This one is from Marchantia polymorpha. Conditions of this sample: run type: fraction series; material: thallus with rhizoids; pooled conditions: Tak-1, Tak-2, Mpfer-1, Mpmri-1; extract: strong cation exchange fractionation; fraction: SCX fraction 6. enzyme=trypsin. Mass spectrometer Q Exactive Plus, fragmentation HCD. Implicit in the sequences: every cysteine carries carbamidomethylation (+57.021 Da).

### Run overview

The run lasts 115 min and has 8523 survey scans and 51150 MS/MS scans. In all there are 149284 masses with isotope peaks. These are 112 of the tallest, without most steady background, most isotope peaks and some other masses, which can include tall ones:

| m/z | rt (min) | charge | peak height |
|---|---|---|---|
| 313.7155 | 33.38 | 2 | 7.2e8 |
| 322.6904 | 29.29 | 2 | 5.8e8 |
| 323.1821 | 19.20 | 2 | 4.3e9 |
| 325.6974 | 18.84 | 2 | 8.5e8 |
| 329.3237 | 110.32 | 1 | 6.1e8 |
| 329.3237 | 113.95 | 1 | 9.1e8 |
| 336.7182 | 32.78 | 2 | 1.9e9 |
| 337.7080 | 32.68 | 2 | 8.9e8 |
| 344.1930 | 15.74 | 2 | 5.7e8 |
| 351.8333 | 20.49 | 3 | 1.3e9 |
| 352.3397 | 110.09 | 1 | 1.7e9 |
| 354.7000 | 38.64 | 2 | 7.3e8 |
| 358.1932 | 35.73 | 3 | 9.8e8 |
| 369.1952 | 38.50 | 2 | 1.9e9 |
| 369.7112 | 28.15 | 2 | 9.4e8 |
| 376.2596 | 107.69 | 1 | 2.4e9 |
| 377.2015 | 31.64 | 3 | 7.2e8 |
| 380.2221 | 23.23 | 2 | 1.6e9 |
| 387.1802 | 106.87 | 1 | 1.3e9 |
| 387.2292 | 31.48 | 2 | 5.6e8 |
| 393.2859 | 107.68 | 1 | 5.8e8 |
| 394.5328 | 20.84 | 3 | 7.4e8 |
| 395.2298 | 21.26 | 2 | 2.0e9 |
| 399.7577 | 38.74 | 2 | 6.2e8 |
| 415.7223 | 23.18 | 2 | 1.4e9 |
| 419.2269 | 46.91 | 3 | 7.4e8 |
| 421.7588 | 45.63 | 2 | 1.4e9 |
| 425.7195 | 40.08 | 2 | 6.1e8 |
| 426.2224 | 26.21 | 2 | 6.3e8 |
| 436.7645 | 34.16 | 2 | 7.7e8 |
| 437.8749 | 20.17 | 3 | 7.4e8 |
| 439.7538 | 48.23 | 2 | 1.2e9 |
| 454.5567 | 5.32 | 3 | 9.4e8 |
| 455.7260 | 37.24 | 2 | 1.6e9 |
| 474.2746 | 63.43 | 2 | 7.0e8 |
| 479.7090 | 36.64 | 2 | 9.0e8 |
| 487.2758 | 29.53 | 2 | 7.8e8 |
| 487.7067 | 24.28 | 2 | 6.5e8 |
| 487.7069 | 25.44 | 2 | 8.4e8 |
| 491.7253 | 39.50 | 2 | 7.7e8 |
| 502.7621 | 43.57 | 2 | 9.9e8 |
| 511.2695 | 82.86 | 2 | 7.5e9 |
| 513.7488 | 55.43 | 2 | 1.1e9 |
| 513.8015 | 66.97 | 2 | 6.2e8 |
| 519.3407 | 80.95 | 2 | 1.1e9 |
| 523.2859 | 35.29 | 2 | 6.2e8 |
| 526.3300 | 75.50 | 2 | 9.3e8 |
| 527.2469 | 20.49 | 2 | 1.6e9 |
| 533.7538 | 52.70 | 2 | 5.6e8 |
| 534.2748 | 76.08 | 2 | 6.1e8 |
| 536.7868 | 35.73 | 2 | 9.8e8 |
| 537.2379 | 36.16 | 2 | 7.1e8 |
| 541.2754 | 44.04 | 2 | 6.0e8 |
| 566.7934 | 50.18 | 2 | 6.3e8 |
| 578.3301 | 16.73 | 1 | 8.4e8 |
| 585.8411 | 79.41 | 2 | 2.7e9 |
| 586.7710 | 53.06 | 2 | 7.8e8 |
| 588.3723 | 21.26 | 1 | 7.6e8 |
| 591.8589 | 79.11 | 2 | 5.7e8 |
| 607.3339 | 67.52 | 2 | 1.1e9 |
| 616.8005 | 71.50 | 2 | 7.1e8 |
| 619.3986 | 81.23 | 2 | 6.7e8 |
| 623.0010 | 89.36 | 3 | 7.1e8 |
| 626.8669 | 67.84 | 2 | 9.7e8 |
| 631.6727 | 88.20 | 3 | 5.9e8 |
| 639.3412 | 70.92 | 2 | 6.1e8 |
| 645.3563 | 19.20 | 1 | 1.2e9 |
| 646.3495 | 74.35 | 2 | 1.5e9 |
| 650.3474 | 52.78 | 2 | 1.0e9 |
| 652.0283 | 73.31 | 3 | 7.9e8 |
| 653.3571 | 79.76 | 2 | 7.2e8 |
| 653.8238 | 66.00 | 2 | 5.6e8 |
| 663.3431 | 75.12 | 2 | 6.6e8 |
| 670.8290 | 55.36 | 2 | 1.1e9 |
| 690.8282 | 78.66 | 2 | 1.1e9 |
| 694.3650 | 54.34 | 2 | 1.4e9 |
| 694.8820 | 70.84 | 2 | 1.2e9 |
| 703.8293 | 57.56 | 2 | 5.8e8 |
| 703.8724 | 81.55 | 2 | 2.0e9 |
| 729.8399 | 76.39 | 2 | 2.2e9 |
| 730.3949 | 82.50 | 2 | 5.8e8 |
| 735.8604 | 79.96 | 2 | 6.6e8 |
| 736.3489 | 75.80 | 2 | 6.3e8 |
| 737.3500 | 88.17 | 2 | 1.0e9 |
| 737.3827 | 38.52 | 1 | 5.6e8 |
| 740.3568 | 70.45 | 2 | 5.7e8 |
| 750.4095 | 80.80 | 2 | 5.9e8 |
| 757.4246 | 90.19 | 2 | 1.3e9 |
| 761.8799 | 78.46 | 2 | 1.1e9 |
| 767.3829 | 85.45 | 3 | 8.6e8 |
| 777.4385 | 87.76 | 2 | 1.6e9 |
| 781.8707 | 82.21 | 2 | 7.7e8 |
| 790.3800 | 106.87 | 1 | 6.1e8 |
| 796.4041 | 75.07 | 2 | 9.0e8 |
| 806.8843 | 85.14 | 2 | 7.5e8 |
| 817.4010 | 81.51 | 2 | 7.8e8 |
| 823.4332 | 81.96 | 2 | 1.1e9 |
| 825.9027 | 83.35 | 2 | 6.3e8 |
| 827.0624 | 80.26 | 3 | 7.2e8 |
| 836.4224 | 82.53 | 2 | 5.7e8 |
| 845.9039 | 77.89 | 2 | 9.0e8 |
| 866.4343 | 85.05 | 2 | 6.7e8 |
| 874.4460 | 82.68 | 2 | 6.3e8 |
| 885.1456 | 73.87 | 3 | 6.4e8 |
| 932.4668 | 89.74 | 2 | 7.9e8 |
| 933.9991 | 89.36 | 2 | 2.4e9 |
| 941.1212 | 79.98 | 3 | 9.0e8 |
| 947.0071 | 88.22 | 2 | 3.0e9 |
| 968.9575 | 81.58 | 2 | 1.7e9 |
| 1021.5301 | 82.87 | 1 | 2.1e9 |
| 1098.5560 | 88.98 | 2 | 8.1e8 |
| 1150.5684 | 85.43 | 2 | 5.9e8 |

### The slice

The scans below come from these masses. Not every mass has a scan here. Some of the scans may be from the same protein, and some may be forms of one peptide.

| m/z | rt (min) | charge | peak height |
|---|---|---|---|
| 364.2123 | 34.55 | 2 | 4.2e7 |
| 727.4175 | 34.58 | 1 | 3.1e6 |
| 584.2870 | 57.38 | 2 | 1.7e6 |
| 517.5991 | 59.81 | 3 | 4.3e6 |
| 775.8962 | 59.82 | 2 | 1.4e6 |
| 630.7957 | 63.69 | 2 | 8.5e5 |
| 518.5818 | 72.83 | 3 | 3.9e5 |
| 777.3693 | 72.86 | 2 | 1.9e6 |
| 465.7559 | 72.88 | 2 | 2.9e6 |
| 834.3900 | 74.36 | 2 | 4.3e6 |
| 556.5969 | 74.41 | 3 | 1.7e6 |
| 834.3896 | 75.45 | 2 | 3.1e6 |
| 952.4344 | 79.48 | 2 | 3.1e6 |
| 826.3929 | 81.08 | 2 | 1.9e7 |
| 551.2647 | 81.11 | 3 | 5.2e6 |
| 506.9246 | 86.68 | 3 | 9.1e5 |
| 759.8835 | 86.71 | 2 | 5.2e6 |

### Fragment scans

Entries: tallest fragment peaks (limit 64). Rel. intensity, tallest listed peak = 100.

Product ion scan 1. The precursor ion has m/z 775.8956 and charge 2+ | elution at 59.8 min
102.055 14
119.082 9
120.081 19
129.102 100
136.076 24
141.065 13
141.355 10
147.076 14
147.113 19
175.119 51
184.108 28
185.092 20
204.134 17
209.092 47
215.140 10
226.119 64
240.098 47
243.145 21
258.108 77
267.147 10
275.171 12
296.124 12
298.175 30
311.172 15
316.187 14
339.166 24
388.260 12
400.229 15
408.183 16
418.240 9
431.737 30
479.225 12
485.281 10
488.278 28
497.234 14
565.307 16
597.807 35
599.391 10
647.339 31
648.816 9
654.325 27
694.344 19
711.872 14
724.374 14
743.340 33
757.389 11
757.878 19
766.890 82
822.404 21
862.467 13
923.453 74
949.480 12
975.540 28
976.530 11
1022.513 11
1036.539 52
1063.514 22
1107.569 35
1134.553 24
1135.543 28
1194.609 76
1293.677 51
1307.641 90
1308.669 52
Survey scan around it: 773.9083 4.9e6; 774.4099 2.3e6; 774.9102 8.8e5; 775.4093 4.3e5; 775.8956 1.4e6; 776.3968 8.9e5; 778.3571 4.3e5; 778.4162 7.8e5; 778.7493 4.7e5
Annotated peaks: 175.119 = y1 | 418.240 = y3 | 565.307 = y4 | 694.344 = y5 | 822.404 = y6 | 923.453 = y7 | 1036.539 = y8 | 1107.569 = y9 | 1194.609 = y10 | 597.807 = y10(2+) | 1293.677 = y11 | 647.339 = y11(2+) | 258.108 = b2 | 400.229 = y3-18 | 240.098 = b2-18 | 339.166 = b3-18 | 497.234 = b5-18 | 102.055 = a1 | 766.890 = prec-18(2+) | 215.140 = LT internal | 120.081 = imm. F
Proposed peptide: EQVSALTQEFKDR
Estimated confidence: 99%

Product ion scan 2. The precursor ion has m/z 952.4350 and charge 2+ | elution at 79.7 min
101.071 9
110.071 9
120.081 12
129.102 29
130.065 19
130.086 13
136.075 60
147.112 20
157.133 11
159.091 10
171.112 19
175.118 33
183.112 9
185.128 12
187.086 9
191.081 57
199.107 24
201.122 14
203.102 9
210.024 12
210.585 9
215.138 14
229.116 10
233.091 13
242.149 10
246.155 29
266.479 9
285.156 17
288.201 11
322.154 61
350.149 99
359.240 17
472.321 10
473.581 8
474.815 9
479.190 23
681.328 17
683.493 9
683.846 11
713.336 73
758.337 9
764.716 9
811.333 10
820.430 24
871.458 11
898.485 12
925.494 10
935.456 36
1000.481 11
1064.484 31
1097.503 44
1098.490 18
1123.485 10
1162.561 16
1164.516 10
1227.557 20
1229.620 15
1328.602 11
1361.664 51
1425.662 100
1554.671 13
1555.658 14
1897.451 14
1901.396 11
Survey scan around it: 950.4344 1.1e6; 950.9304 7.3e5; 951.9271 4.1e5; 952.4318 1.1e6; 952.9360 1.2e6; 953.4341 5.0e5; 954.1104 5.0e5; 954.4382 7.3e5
Annotated peaks: 175.118 = y1 | 246.155 = y2 | 359.240 = y3 | 472.321 = y4 | 820.430 = y7 | 935.456 = y8 | 1227.557 = y10 | 1328.602 = y11 | 1425.662 = y12 | 713.336 = y12(2+) | 350.149 = b2 | 479.190 = b3 | 871.458 = y8-64 | 1361.664 = y12-64 | 322.154 = a2 | 157.133 = IA-28 internal | 171.112 = PT-28 internal | 185.128 = IA internal | 199.107 = PT internal | 136.075 = imm. Y | 159.091 = imm. W
Proposed peptide: YWEPTYEDSM(+15.99)NLIAR
Estimated confidence: 99%

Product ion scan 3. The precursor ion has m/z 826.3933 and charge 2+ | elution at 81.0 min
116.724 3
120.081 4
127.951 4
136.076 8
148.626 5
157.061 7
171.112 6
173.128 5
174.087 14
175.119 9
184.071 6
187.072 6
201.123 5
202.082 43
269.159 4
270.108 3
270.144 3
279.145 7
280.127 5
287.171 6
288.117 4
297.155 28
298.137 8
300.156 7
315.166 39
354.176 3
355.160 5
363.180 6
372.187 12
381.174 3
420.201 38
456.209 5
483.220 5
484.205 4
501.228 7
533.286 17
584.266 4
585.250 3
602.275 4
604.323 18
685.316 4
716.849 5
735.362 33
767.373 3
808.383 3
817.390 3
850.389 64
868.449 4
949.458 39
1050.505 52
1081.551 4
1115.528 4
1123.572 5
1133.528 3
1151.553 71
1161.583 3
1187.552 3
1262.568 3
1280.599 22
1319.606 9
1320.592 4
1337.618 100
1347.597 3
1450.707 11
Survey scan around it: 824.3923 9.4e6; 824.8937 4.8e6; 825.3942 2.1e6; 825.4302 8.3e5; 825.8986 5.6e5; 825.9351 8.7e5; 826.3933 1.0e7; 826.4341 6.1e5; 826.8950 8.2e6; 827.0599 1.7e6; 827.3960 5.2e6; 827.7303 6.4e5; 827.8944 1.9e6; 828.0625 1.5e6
Annotated peaks: 175.119 = y1 | 363.180 = y3 | 420.201 = y4 | 533.286 = y5 | 604.323 = y6 | 735.362 = y7 | 850.389 = y8 | 949.458 = y9 | 1050.505 = y10 | 1151.553 = y11 | 1280.599 = y12 | 1337.618 = y13 | 1450.707 = y14 | 202.082 = b2 | 315.166 = b3 | 372.187 = b4 | 501.228 = b5 | 602.275 = b6 | 1319.606 = y13-18 | 1320.592 = y13-17 | 716.849 = y14-18(2+) | 184.071 = b2-18 | 297.155 = b3-18 | 298.137 = b3-17 | 354.176 = b4-18 | 355.160 = b4-17 | 483.220 = b5-18 | 484.205 = b5-17 | 584.266 = b6-18 | 585.250 = b6-17 | 685.316 = b7-18 | 174.087 = a2 | 287.171 = a3 | 817.390 = prec-18(2+) | 171.112 = LG internal | 173.128 = SL-28 internal | 187.072 = GE internal | 201.123 = SL internal | 270.108 = GET-18 internal | 288.117 = GET internal | 300.156 = LGE internal
Proposed peptide: NSLGETTVDMAIGGMR
Estimated confidence: 99%

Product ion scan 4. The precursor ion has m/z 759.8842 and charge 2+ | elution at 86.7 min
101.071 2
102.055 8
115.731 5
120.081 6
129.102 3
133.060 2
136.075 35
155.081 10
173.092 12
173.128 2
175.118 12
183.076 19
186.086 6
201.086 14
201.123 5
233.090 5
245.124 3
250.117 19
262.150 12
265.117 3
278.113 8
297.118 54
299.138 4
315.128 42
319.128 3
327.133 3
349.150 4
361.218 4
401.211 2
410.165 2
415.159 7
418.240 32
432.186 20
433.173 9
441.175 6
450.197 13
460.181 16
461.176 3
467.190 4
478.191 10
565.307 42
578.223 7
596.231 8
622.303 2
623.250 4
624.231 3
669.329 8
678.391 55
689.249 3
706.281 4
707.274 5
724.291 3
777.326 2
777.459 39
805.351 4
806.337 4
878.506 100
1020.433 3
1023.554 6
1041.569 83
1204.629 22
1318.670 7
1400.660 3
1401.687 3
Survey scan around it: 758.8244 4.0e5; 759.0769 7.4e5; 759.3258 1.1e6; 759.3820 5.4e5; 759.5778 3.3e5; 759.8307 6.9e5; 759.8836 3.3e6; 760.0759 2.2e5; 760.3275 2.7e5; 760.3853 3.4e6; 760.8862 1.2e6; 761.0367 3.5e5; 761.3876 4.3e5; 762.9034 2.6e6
Annotated peaks: 175.118 = y1 | 262.150 = y2 | 361.218 = y3 | 418.240 = y4 | 565.307 = y5 | 678.391 = y6 | 777.459 = y7 | 878.506 = y8 | 1041.569 = y9 | 1204.629 = y10 | 1318.670 = y11 | 201.086 = b2 | 315.128 = b3 | 478.191 = b4 | 245.124 = y2-17 | 401.211 = y4-17 | 1023.554 = y9-18 | 183.076 = b2-18 | 297.118 = b3-18 | 460.181 = b4-18 | 623.250 = b5-18 | 624.231 = b5-17 | 724.291 = b6-18 | 102.055 = a1 | 173.092 = a2 | 450.197 = a4 | 173.128 = TV-28 internal | 186.086 = AN internal | 201.123 = TV internal | 250.117 = NY-28 internal | 265.117 = YT internal | 278.113 = NY internal | 299.138 = YY-28 internal | 327.133 = YY internal | 349.150 = ANY internal | 441.175 = NYY internal | 120.081 = imm. F | 136.075 = imm. Y
Proposed peptide: EANYYTVLFGVSR
Estimated confidence: 99%

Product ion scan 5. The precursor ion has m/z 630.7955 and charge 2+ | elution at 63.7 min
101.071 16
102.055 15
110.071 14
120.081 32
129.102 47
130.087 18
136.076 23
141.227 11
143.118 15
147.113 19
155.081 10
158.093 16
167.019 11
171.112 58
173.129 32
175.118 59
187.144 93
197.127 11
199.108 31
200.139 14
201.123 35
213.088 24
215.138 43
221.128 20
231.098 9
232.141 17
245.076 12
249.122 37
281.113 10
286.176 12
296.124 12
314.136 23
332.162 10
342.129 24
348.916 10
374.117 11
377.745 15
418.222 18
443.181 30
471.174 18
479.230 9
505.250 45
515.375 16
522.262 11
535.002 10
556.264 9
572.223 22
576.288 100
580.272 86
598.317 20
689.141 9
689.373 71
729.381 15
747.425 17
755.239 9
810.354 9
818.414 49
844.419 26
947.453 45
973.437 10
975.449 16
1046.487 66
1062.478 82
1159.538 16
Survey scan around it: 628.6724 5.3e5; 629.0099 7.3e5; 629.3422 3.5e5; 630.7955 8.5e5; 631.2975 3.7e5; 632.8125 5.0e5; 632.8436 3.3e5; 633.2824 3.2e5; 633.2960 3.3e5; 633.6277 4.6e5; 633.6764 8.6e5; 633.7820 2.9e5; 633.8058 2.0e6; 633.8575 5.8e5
Annotated peaks: 175.118 = y1 | 232.141 = y2 | 418.222 = y3 | 505.250 = y4 | 576.288 = y5 | 689.373 = y6 | 818.414 = y7 | 947.453 = y8 | 1062.478 = y9 | 1159.538 = y10 | 580.272 = y10(2+) | 199.108 = b2 | 314.136 = b3 | 443.181 = b4 | 572.223 = b5 | 158.093 = y1-17 | 296.124 = b3-18 | 171.112 = a2 | 213.088 = PD internal | 245.076 = DE internal | 342.129 = PDE internal | 374.117 = DEE internal | 471.174 = PDEE internal | 102.055 = imm. E
Proposed peptide: TPDEEIASWGR
Estimated confidence: 99%

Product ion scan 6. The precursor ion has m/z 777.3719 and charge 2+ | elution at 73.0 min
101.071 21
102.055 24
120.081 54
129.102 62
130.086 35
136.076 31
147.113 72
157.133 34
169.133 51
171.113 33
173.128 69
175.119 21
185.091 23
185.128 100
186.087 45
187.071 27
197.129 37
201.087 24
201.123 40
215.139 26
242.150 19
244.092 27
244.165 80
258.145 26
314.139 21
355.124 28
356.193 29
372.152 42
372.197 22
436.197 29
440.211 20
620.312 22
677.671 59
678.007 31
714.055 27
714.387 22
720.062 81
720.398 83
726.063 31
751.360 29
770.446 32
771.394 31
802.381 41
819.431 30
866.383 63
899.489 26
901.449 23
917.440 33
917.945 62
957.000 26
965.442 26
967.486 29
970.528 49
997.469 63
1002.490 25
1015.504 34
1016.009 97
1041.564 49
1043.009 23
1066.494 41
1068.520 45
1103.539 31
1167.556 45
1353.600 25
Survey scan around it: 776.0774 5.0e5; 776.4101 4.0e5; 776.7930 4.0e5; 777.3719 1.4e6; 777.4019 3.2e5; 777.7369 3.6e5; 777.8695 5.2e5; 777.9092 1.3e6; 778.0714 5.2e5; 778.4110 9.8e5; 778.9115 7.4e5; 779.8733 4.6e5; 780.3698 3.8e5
Annotated peaks: 175.119 = y1 | 436.197 = y4 | 620.312 = y6 | 751.360 = y7 | 866.383 = y8 | 965.442 = y9 | 1066.494 = y10 | 1167.556 = y11 | 1353.600 = y13 | 201.123 = b2 | 258.145 = b3 | 372.197 = y4-64 | 901.449 = y9-64 | 173.128 = a2 | 102.055 = imm. E
Proposed peptide: SLGETTVDMAIGGM(+15.99)R
Estimated confidence: 98%

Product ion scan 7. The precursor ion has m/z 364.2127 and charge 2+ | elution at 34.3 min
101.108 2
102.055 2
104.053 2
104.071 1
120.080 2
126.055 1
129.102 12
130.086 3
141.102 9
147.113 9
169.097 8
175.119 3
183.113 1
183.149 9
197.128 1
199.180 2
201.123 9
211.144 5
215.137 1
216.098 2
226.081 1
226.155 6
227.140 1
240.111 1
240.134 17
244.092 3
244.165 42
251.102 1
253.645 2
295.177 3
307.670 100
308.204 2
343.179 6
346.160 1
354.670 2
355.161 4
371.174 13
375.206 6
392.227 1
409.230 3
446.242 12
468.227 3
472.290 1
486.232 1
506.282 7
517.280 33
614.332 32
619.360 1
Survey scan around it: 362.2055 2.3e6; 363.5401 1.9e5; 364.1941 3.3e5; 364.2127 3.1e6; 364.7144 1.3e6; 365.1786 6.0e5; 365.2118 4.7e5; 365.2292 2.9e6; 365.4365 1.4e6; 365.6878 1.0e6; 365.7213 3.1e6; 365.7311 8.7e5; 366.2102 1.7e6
Annotated peaks: 147.113 = y1 | 244.165 = y2 | 375.206 = y3 | 446.242 = y4 | 517.280 = y5 | 614.332 = y6 | 307.670 = y6(2+) | 211.144 = b2 | 129.102 = y1-18 | 130.086 = y1-17 | 226.155 = y2-18 | 227.140 = y2-17 | 183.149 = a2 | 141.102 = PA-28 internal | 169.097 = PA internal | 240.134 = PAA internal | 371.174 = PAAM internal | 468.227 = PAAMP internal | 101.108 = imm. K | 104.053 = imm. M
Proposed peptide: LPAAMPK
Estimated confidence: 99%

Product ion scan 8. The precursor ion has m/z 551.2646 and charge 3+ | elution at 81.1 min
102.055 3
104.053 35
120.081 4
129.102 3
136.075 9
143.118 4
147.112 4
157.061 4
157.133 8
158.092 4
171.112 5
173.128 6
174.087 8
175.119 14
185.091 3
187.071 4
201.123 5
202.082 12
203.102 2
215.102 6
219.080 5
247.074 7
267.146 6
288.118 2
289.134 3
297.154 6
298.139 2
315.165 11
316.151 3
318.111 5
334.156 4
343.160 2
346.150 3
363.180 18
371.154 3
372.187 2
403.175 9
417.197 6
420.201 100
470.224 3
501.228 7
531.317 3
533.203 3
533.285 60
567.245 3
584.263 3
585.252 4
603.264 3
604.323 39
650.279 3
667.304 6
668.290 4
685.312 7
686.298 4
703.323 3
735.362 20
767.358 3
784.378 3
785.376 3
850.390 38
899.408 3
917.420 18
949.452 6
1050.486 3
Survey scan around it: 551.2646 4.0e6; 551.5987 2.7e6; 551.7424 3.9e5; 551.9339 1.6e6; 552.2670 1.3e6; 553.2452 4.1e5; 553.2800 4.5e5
The same neutral mass as scan 3, at another charge and at about the same time. Recurring here: scan 3's y1, y3, y4, y5, y6, y7, y8 and y9.
Annotated peaks: 175.119 = y1 | 363.180 = y3 | 420.201 = y4 | 533.285 = y5 | 267.146 = y5(2+) | 604.323 = y6 | 735.362 = y7 | 850.390 = y8 | 949.452 = y9 | 202.082 = b2 | 315.165 = b3 | 372.187 = b4 | 501.228 = b5 | 703.323 = b7 | 917.420 = b9 | 158.092 = y1-17 | 289.134 = y2-17 | 346.150 = y3-17 | 403.175 = y4-17 | 297.154 = b3-18 | 298.139 = b3-17 | 584.263 = b6-18 | 585.252 = b6-17 | 685.312 = b7-18 | 686.298 = b7-17 | 784.378 = b8-18 | 899.408 = b9-18 | 174.087 = a2 | 143.118 = LG-28 internal | 171.112 = LG internal | 173.128 = SL-28 internal | 185.091 = TT-18 internal | 187.071 = GE internal | 201.123 = SL internal | 203.102 = TT internal | 215.102 = VD internal | 219.080 = DM-28 internal | 247.074 = DM internal | 288.118 = GET internal | 316.151 = TVD internal | 318.111 = DMA internal | 417.197 = TTVD internal | 102.055 = imm. E | 104.053 = imm. M | 785.376 = b8-18 M+1
Proposed peptide: NSLGETTVDMAIGGMR
Estimated confidence: 99%

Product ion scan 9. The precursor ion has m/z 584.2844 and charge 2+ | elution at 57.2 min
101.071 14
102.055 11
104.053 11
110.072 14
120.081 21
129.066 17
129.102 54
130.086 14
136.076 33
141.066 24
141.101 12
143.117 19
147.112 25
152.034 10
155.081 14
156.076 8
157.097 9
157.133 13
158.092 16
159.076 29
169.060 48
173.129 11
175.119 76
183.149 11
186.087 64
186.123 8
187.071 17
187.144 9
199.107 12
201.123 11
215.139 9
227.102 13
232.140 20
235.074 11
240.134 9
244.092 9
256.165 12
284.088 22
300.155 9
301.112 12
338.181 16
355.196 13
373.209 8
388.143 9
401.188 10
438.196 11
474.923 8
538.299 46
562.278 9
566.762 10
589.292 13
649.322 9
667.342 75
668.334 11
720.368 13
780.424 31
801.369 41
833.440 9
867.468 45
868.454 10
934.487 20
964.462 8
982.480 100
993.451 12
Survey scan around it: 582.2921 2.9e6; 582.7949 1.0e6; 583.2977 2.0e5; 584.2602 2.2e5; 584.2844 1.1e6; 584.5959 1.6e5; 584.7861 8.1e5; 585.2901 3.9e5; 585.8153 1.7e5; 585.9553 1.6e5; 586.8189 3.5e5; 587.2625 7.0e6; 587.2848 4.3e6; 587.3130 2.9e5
Annotated peaks: 175.119 = y1 | 338.181 = y2 | 538.299 = y4 | 667.342 = y5 | 780.424 = y6 | 867.468 = y7 | 982.480 = y8 | 186.087 = b2 | 301.112 = b3 | 388.143 = b4 | 993.451 = b9 | 649.322 = y5-18 | 964.462 = y8-18 | 169.060 = b2-17 | 284.088 = b3-17 | 158.092 = a2 | 173.129 = SI-28 internal | 201.123 = SI internal | 244.092 = QD internal | 101.071 = imm. Q | 102.055 = imm. E | 136.076 = imm. Y
Proposed peptide: GQDSIESLYR
Estimated confidence: 99%

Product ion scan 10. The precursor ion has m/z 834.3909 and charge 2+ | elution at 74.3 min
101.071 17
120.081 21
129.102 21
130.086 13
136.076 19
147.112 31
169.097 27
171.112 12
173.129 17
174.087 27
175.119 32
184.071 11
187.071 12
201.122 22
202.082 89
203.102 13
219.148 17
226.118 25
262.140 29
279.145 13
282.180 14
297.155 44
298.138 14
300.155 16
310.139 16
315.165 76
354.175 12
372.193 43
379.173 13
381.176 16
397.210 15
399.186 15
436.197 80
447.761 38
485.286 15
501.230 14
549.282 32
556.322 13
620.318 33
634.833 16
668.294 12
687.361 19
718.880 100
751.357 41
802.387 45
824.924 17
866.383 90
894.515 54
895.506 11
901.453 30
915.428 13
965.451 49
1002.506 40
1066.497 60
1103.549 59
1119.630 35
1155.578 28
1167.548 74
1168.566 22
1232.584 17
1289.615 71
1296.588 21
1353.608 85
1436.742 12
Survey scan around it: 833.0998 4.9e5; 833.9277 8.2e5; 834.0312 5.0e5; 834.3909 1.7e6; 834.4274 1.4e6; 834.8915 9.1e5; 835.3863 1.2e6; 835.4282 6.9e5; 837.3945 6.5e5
Relative to scan 3, this peptide measures about 16.00 Da heavier. Shared peaks include that scan's b2, b3, b5 and y1. Moved by the same mass: scan 3's y3 to 379.173, y4 to 436.197, y5 to 549.282, y6 to 620.318, y7 to 751.357.
Annotated peaks: 175.119 = y1 | 379.173 = y3 | 436.197 = y4 | 549.282 = y5 | 620.318 = y6 | 751.357 = y7 | 866.383 = y8 | 965.451 = y9 | 1066.497 = y10 | 1167.548 = y11 | 1296.588 = y12 | 1353.608 = y13 | 202.082 = b2 | 315.165 = b3 | 501.230 = b5 | 802.387 = b8 | 1232.584 = b12 | 1289.615 = b13 | 485.286 = y5-64 | 556.322 = y6-64 | 687.361 = y7-64 | 901.453 = y9-64 | 1002.506 = y10-64 | 1103.549 = y11-64 | 184.071 = b2-18 | 297.155 = b3-18 | 298.138 = b3-17 | 354.175 = b4-18 | 174.087 = a2 | 171.112 = LG internal | 173.129 = SL-28 internal | 187.071 = GE internal | 201.122 = SL internal | 203.102 = TT internal | 300.155 = LGE internal
Proposed peptide: NSLGETTVDMAIGGM(+15.99)R
Estimated confidence: 99%

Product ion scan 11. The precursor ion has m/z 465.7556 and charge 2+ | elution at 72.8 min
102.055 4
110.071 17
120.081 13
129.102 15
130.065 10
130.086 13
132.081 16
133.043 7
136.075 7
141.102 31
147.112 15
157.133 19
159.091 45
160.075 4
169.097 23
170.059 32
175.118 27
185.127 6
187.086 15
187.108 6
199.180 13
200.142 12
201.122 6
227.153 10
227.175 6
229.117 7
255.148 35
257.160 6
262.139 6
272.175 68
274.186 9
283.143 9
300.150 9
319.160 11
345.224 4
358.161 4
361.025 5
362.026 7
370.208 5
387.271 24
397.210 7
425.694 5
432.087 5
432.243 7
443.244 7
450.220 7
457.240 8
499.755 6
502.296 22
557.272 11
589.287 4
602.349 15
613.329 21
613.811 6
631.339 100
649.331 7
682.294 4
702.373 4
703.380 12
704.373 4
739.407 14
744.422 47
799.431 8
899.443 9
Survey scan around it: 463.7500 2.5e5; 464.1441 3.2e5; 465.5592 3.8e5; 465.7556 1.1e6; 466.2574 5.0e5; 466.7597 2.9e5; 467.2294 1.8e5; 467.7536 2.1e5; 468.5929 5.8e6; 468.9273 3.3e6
Annotated peaks: 175.118 = y1 | 274.186 = y2 | 387.271 = y3 | 502.296 = y4 | 631.339 = y5 | 744.422 = y6 | 257.160 = y2-17 | 613.329 = y5-18 | 272.175 = a2 | 457.240 = prec-17(2+) | 201.122 = DI-28 internal | 229.117 = DI internal | 358.161 = IED internal | 102.055 = imm. E | 159.091 = imm. W
Proposed peptide: WIEDIVR
Estimated confidence: 99%

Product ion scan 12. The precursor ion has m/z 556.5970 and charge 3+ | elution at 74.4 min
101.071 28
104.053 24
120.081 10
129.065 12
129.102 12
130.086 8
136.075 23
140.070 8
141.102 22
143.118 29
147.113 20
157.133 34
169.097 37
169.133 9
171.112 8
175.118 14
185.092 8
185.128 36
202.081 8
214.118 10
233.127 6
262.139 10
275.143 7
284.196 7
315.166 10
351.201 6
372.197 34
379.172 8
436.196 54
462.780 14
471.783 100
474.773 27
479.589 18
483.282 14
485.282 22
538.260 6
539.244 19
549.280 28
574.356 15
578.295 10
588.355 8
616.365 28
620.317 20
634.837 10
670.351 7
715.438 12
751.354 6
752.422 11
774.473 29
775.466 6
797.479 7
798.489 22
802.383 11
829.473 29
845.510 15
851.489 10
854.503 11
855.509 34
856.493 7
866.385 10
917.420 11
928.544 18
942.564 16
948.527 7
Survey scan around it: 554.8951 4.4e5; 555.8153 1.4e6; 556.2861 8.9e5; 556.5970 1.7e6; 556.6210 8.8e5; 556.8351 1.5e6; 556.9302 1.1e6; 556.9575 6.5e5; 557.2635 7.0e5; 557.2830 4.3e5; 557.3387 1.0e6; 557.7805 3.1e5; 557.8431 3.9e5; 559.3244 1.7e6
The same neutral mass as scan 10, in a different charge state and at about the same time. Shared peaks include that scan's b8, y1, y3, y4, y5, y6, y7 and y8.
Annotated peaks: 175.118 = y1 | 379.172 = y3 | 436.196 = y4 | 549.280 = y5 | 275.143 = y5(2+) | 620.317 = y6 | 751.354 = y7 | 866.385 = y8 | 202.081 = b2 | 315.166 = b3 | 802.383 = b8 | 917.420 = b9 | 372.197 = y4-64 | 485.282 = y5-64 | 104.053 = imm. M
Proposed peptide: NSLGETTVDMAIGGM(+15.99)R
Estimated confidence: 99%
Likely co-fragmented peptide: ALVNVGAELVK [z=2] - 147.113 = y1 | 185.128 = b2 | 284.196 = b3 | 616.365 = y6 | 829.473 = y8 | 928.544 = y9

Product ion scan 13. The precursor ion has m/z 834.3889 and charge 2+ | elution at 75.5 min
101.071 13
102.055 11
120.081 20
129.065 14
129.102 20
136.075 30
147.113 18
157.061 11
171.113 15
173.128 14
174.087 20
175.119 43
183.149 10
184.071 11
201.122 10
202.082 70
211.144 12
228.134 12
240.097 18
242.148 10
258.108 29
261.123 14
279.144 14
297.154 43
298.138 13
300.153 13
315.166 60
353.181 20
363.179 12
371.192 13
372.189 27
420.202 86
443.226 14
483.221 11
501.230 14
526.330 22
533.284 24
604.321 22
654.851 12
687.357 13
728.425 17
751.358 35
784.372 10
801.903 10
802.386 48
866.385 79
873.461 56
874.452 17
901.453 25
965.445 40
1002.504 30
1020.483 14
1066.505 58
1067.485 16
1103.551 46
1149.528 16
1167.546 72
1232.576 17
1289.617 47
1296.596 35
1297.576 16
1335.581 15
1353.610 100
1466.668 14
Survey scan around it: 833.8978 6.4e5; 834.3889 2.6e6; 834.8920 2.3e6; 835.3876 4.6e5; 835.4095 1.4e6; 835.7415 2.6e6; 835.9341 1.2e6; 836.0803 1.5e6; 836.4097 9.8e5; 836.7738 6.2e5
Same precursor as scan 10. A modification may sit on another residue here, which would move the fragments between the two sites. The peaks in common include scan 10's y1, y7, y8, y9, y10, y11, y12 and y13.
Annotated peaks: 175.119 = y1 | 363.179 = y3 | 420.202 = y4 | 533.284 = y5 | 604.321 = y6 | 751.358 = y7 | 866.385 = y8 | 965.445 = y9 | 1066.505 = y10 | 1167.546 = y11 | 1296.596 = y12 | 1353.610 = y13 | 202.082 = b2 | 315.166 = b3 | 372.189 = b4 | 501.230 = b5 | 802.386 = b8 | 687.357 = y7-64 | 901.453 = y9-64 | 1002.504 = y10-64 | 1103.551 = y11-64 | 1149.528 = y11-18 | 1289.617 = y13-64 | 184.071 = b2-18 | 297.154 = b3-18 | 298.138 = b3-17 | 784.372 = b8-18 | 174.087 = a2 | 171.113 = LG internal | 173.128 = SL-28 internal | 201.122 = SL internal | 228.134 = IGG internal | 242.148 = AIG internal | 300.153 = LGE internal | 102.055 = imm. E
Proposed peptide: NSLGETTVDM(+15.99)AIGGMR
Estimated confidence: 99%

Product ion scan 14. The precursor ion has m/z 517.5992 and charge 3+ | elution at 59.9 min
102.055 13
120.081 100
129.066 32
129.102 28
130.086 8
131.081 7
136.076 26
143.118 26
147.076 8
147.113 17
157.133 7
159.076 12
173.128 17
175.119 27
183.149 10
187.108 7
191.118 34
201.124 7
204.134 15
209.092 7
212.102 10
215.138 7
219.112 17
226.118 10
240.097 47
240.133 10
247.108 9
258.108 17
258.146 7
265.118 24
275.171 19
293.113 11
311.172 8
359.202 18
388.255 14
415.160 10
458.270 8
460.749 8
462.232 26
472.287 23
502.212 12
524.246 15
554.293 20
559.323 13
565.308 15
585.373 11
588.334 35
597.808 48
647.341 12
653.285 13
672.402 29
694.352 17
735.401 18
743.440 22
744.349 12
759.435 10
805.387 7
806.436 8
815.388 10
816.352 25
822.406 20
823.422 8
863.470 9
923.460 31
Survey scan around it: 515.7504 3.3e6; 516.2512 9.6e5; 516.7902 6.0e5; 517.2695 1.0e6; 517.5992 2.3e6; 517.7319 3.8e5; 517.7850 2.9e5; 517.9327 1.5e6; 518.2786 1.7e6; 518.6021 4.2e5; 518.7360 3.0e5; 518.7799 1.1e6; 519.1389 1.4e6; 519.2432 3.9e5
Same neutral mass as scan 1, at another charge and at about the same time. Shared peaks include that scan's b2, y1, y4, y5, y6, y7, y10(2+) and y11(2+).
Annotated peaks: 175.119 = y1 | 565.308 = y4 | 694.352 = y5 | 822.406 = y6 | 923.460 = y7 | 462.232 = y7(2+) | 554.293 = y9(2+) | 597.808 = y10(2+) | 647.341 = y11(2+) | 258.108 = b2 | 805.387 = y6-17 | 240.097 = b2-18 | 102.055 = a1 | 240.133 = VSA-18 internal | 258.146 = VSA internal | 120.081 = imm. F
Proposed peptide: EQVSALTQEFKDR
Estimated confidence: 99%

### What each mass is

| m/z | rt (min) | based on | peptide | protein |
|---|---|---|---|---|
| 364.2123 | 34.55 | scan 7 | LPAAMPK | Citrate synthase (A0A176VS79) |
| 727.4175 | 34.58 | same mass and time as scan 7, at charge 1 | LPAAMPK | Citrate synthase (A0A176VS79) |
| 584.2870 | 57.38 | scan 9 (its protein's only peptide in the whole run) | GQDSIESLYR | Pectin acetylesterase (A0A176VIJ7) (rests on one peptide) |
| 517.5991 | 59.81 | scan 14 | EQVSALTQEFKDR | Citrate synthase (A0A176VS79) |
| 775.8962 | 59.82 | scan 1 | EQVSALTQEFKDR | Citrate synthase (A0A176VS79) |
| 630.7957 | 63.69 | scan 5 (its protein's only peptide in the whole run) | TPDEEIASWGR | Tubulin/FtsZ GTPase domain-containing protein (A0A176WHQ9) (rests on one peptide) |
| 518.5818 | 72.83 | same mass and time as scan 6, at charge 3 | SLGETTVDMAIGGM(+15.99)R | Citrate synthase (A0A176VS79) |
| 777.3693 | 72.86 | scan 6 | SLGETTVDMAIGGM(+15.99)R | Citrate synthase (A0A176VS79) |
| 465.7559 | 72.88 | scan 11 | WIEDIVR | Citrate synthase (A0A176VS79) |
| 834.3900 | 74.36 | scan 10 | NSLGETTVDMAIGGM(+15.99)R | Citrate synthase (A0A176VS79) |
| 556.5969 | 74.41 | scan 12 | NSLGETTVDMAIGGM(+15.99)R | Citrate synthase (A0A176VS79) |
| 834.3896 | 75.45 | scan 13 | NSLGETTVDM(+15.99)AIGGMR | Citrate synthase (A0A176VS79) |
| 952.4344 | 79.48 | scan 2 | YWEPTYEDSM(+15.99)NLIAR | Citrate synthase (A0A176VS79) |
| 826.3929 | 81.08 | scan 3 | NSLGETTVDMAIGGMR | Citrate synthase (A0A176VS79) |
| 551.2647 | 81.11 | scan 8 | NSLGETTVDMAIGGMR | Citrate synthase (A0A176VS79) |
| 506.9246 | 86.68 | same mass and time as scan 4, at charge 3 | EANYYTVLFGVSR | Citrate synthase (A0A176VS79) |
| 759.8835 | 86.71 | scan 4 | EANYYTVLFGVSR | Citrate synthase (A0A176VS79) |

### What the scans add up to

- Scans 1, 2, 3, 4, 6, 7, 8, 10, 11, 12, 13 and 14: 7 peptides of Citrate synthase (AXG93_4776s1100, A0A176VS79). These scans cover residues 56-71, 103-109, 130-142, 192-206, 308-314 and 413-425 of its 468 residues.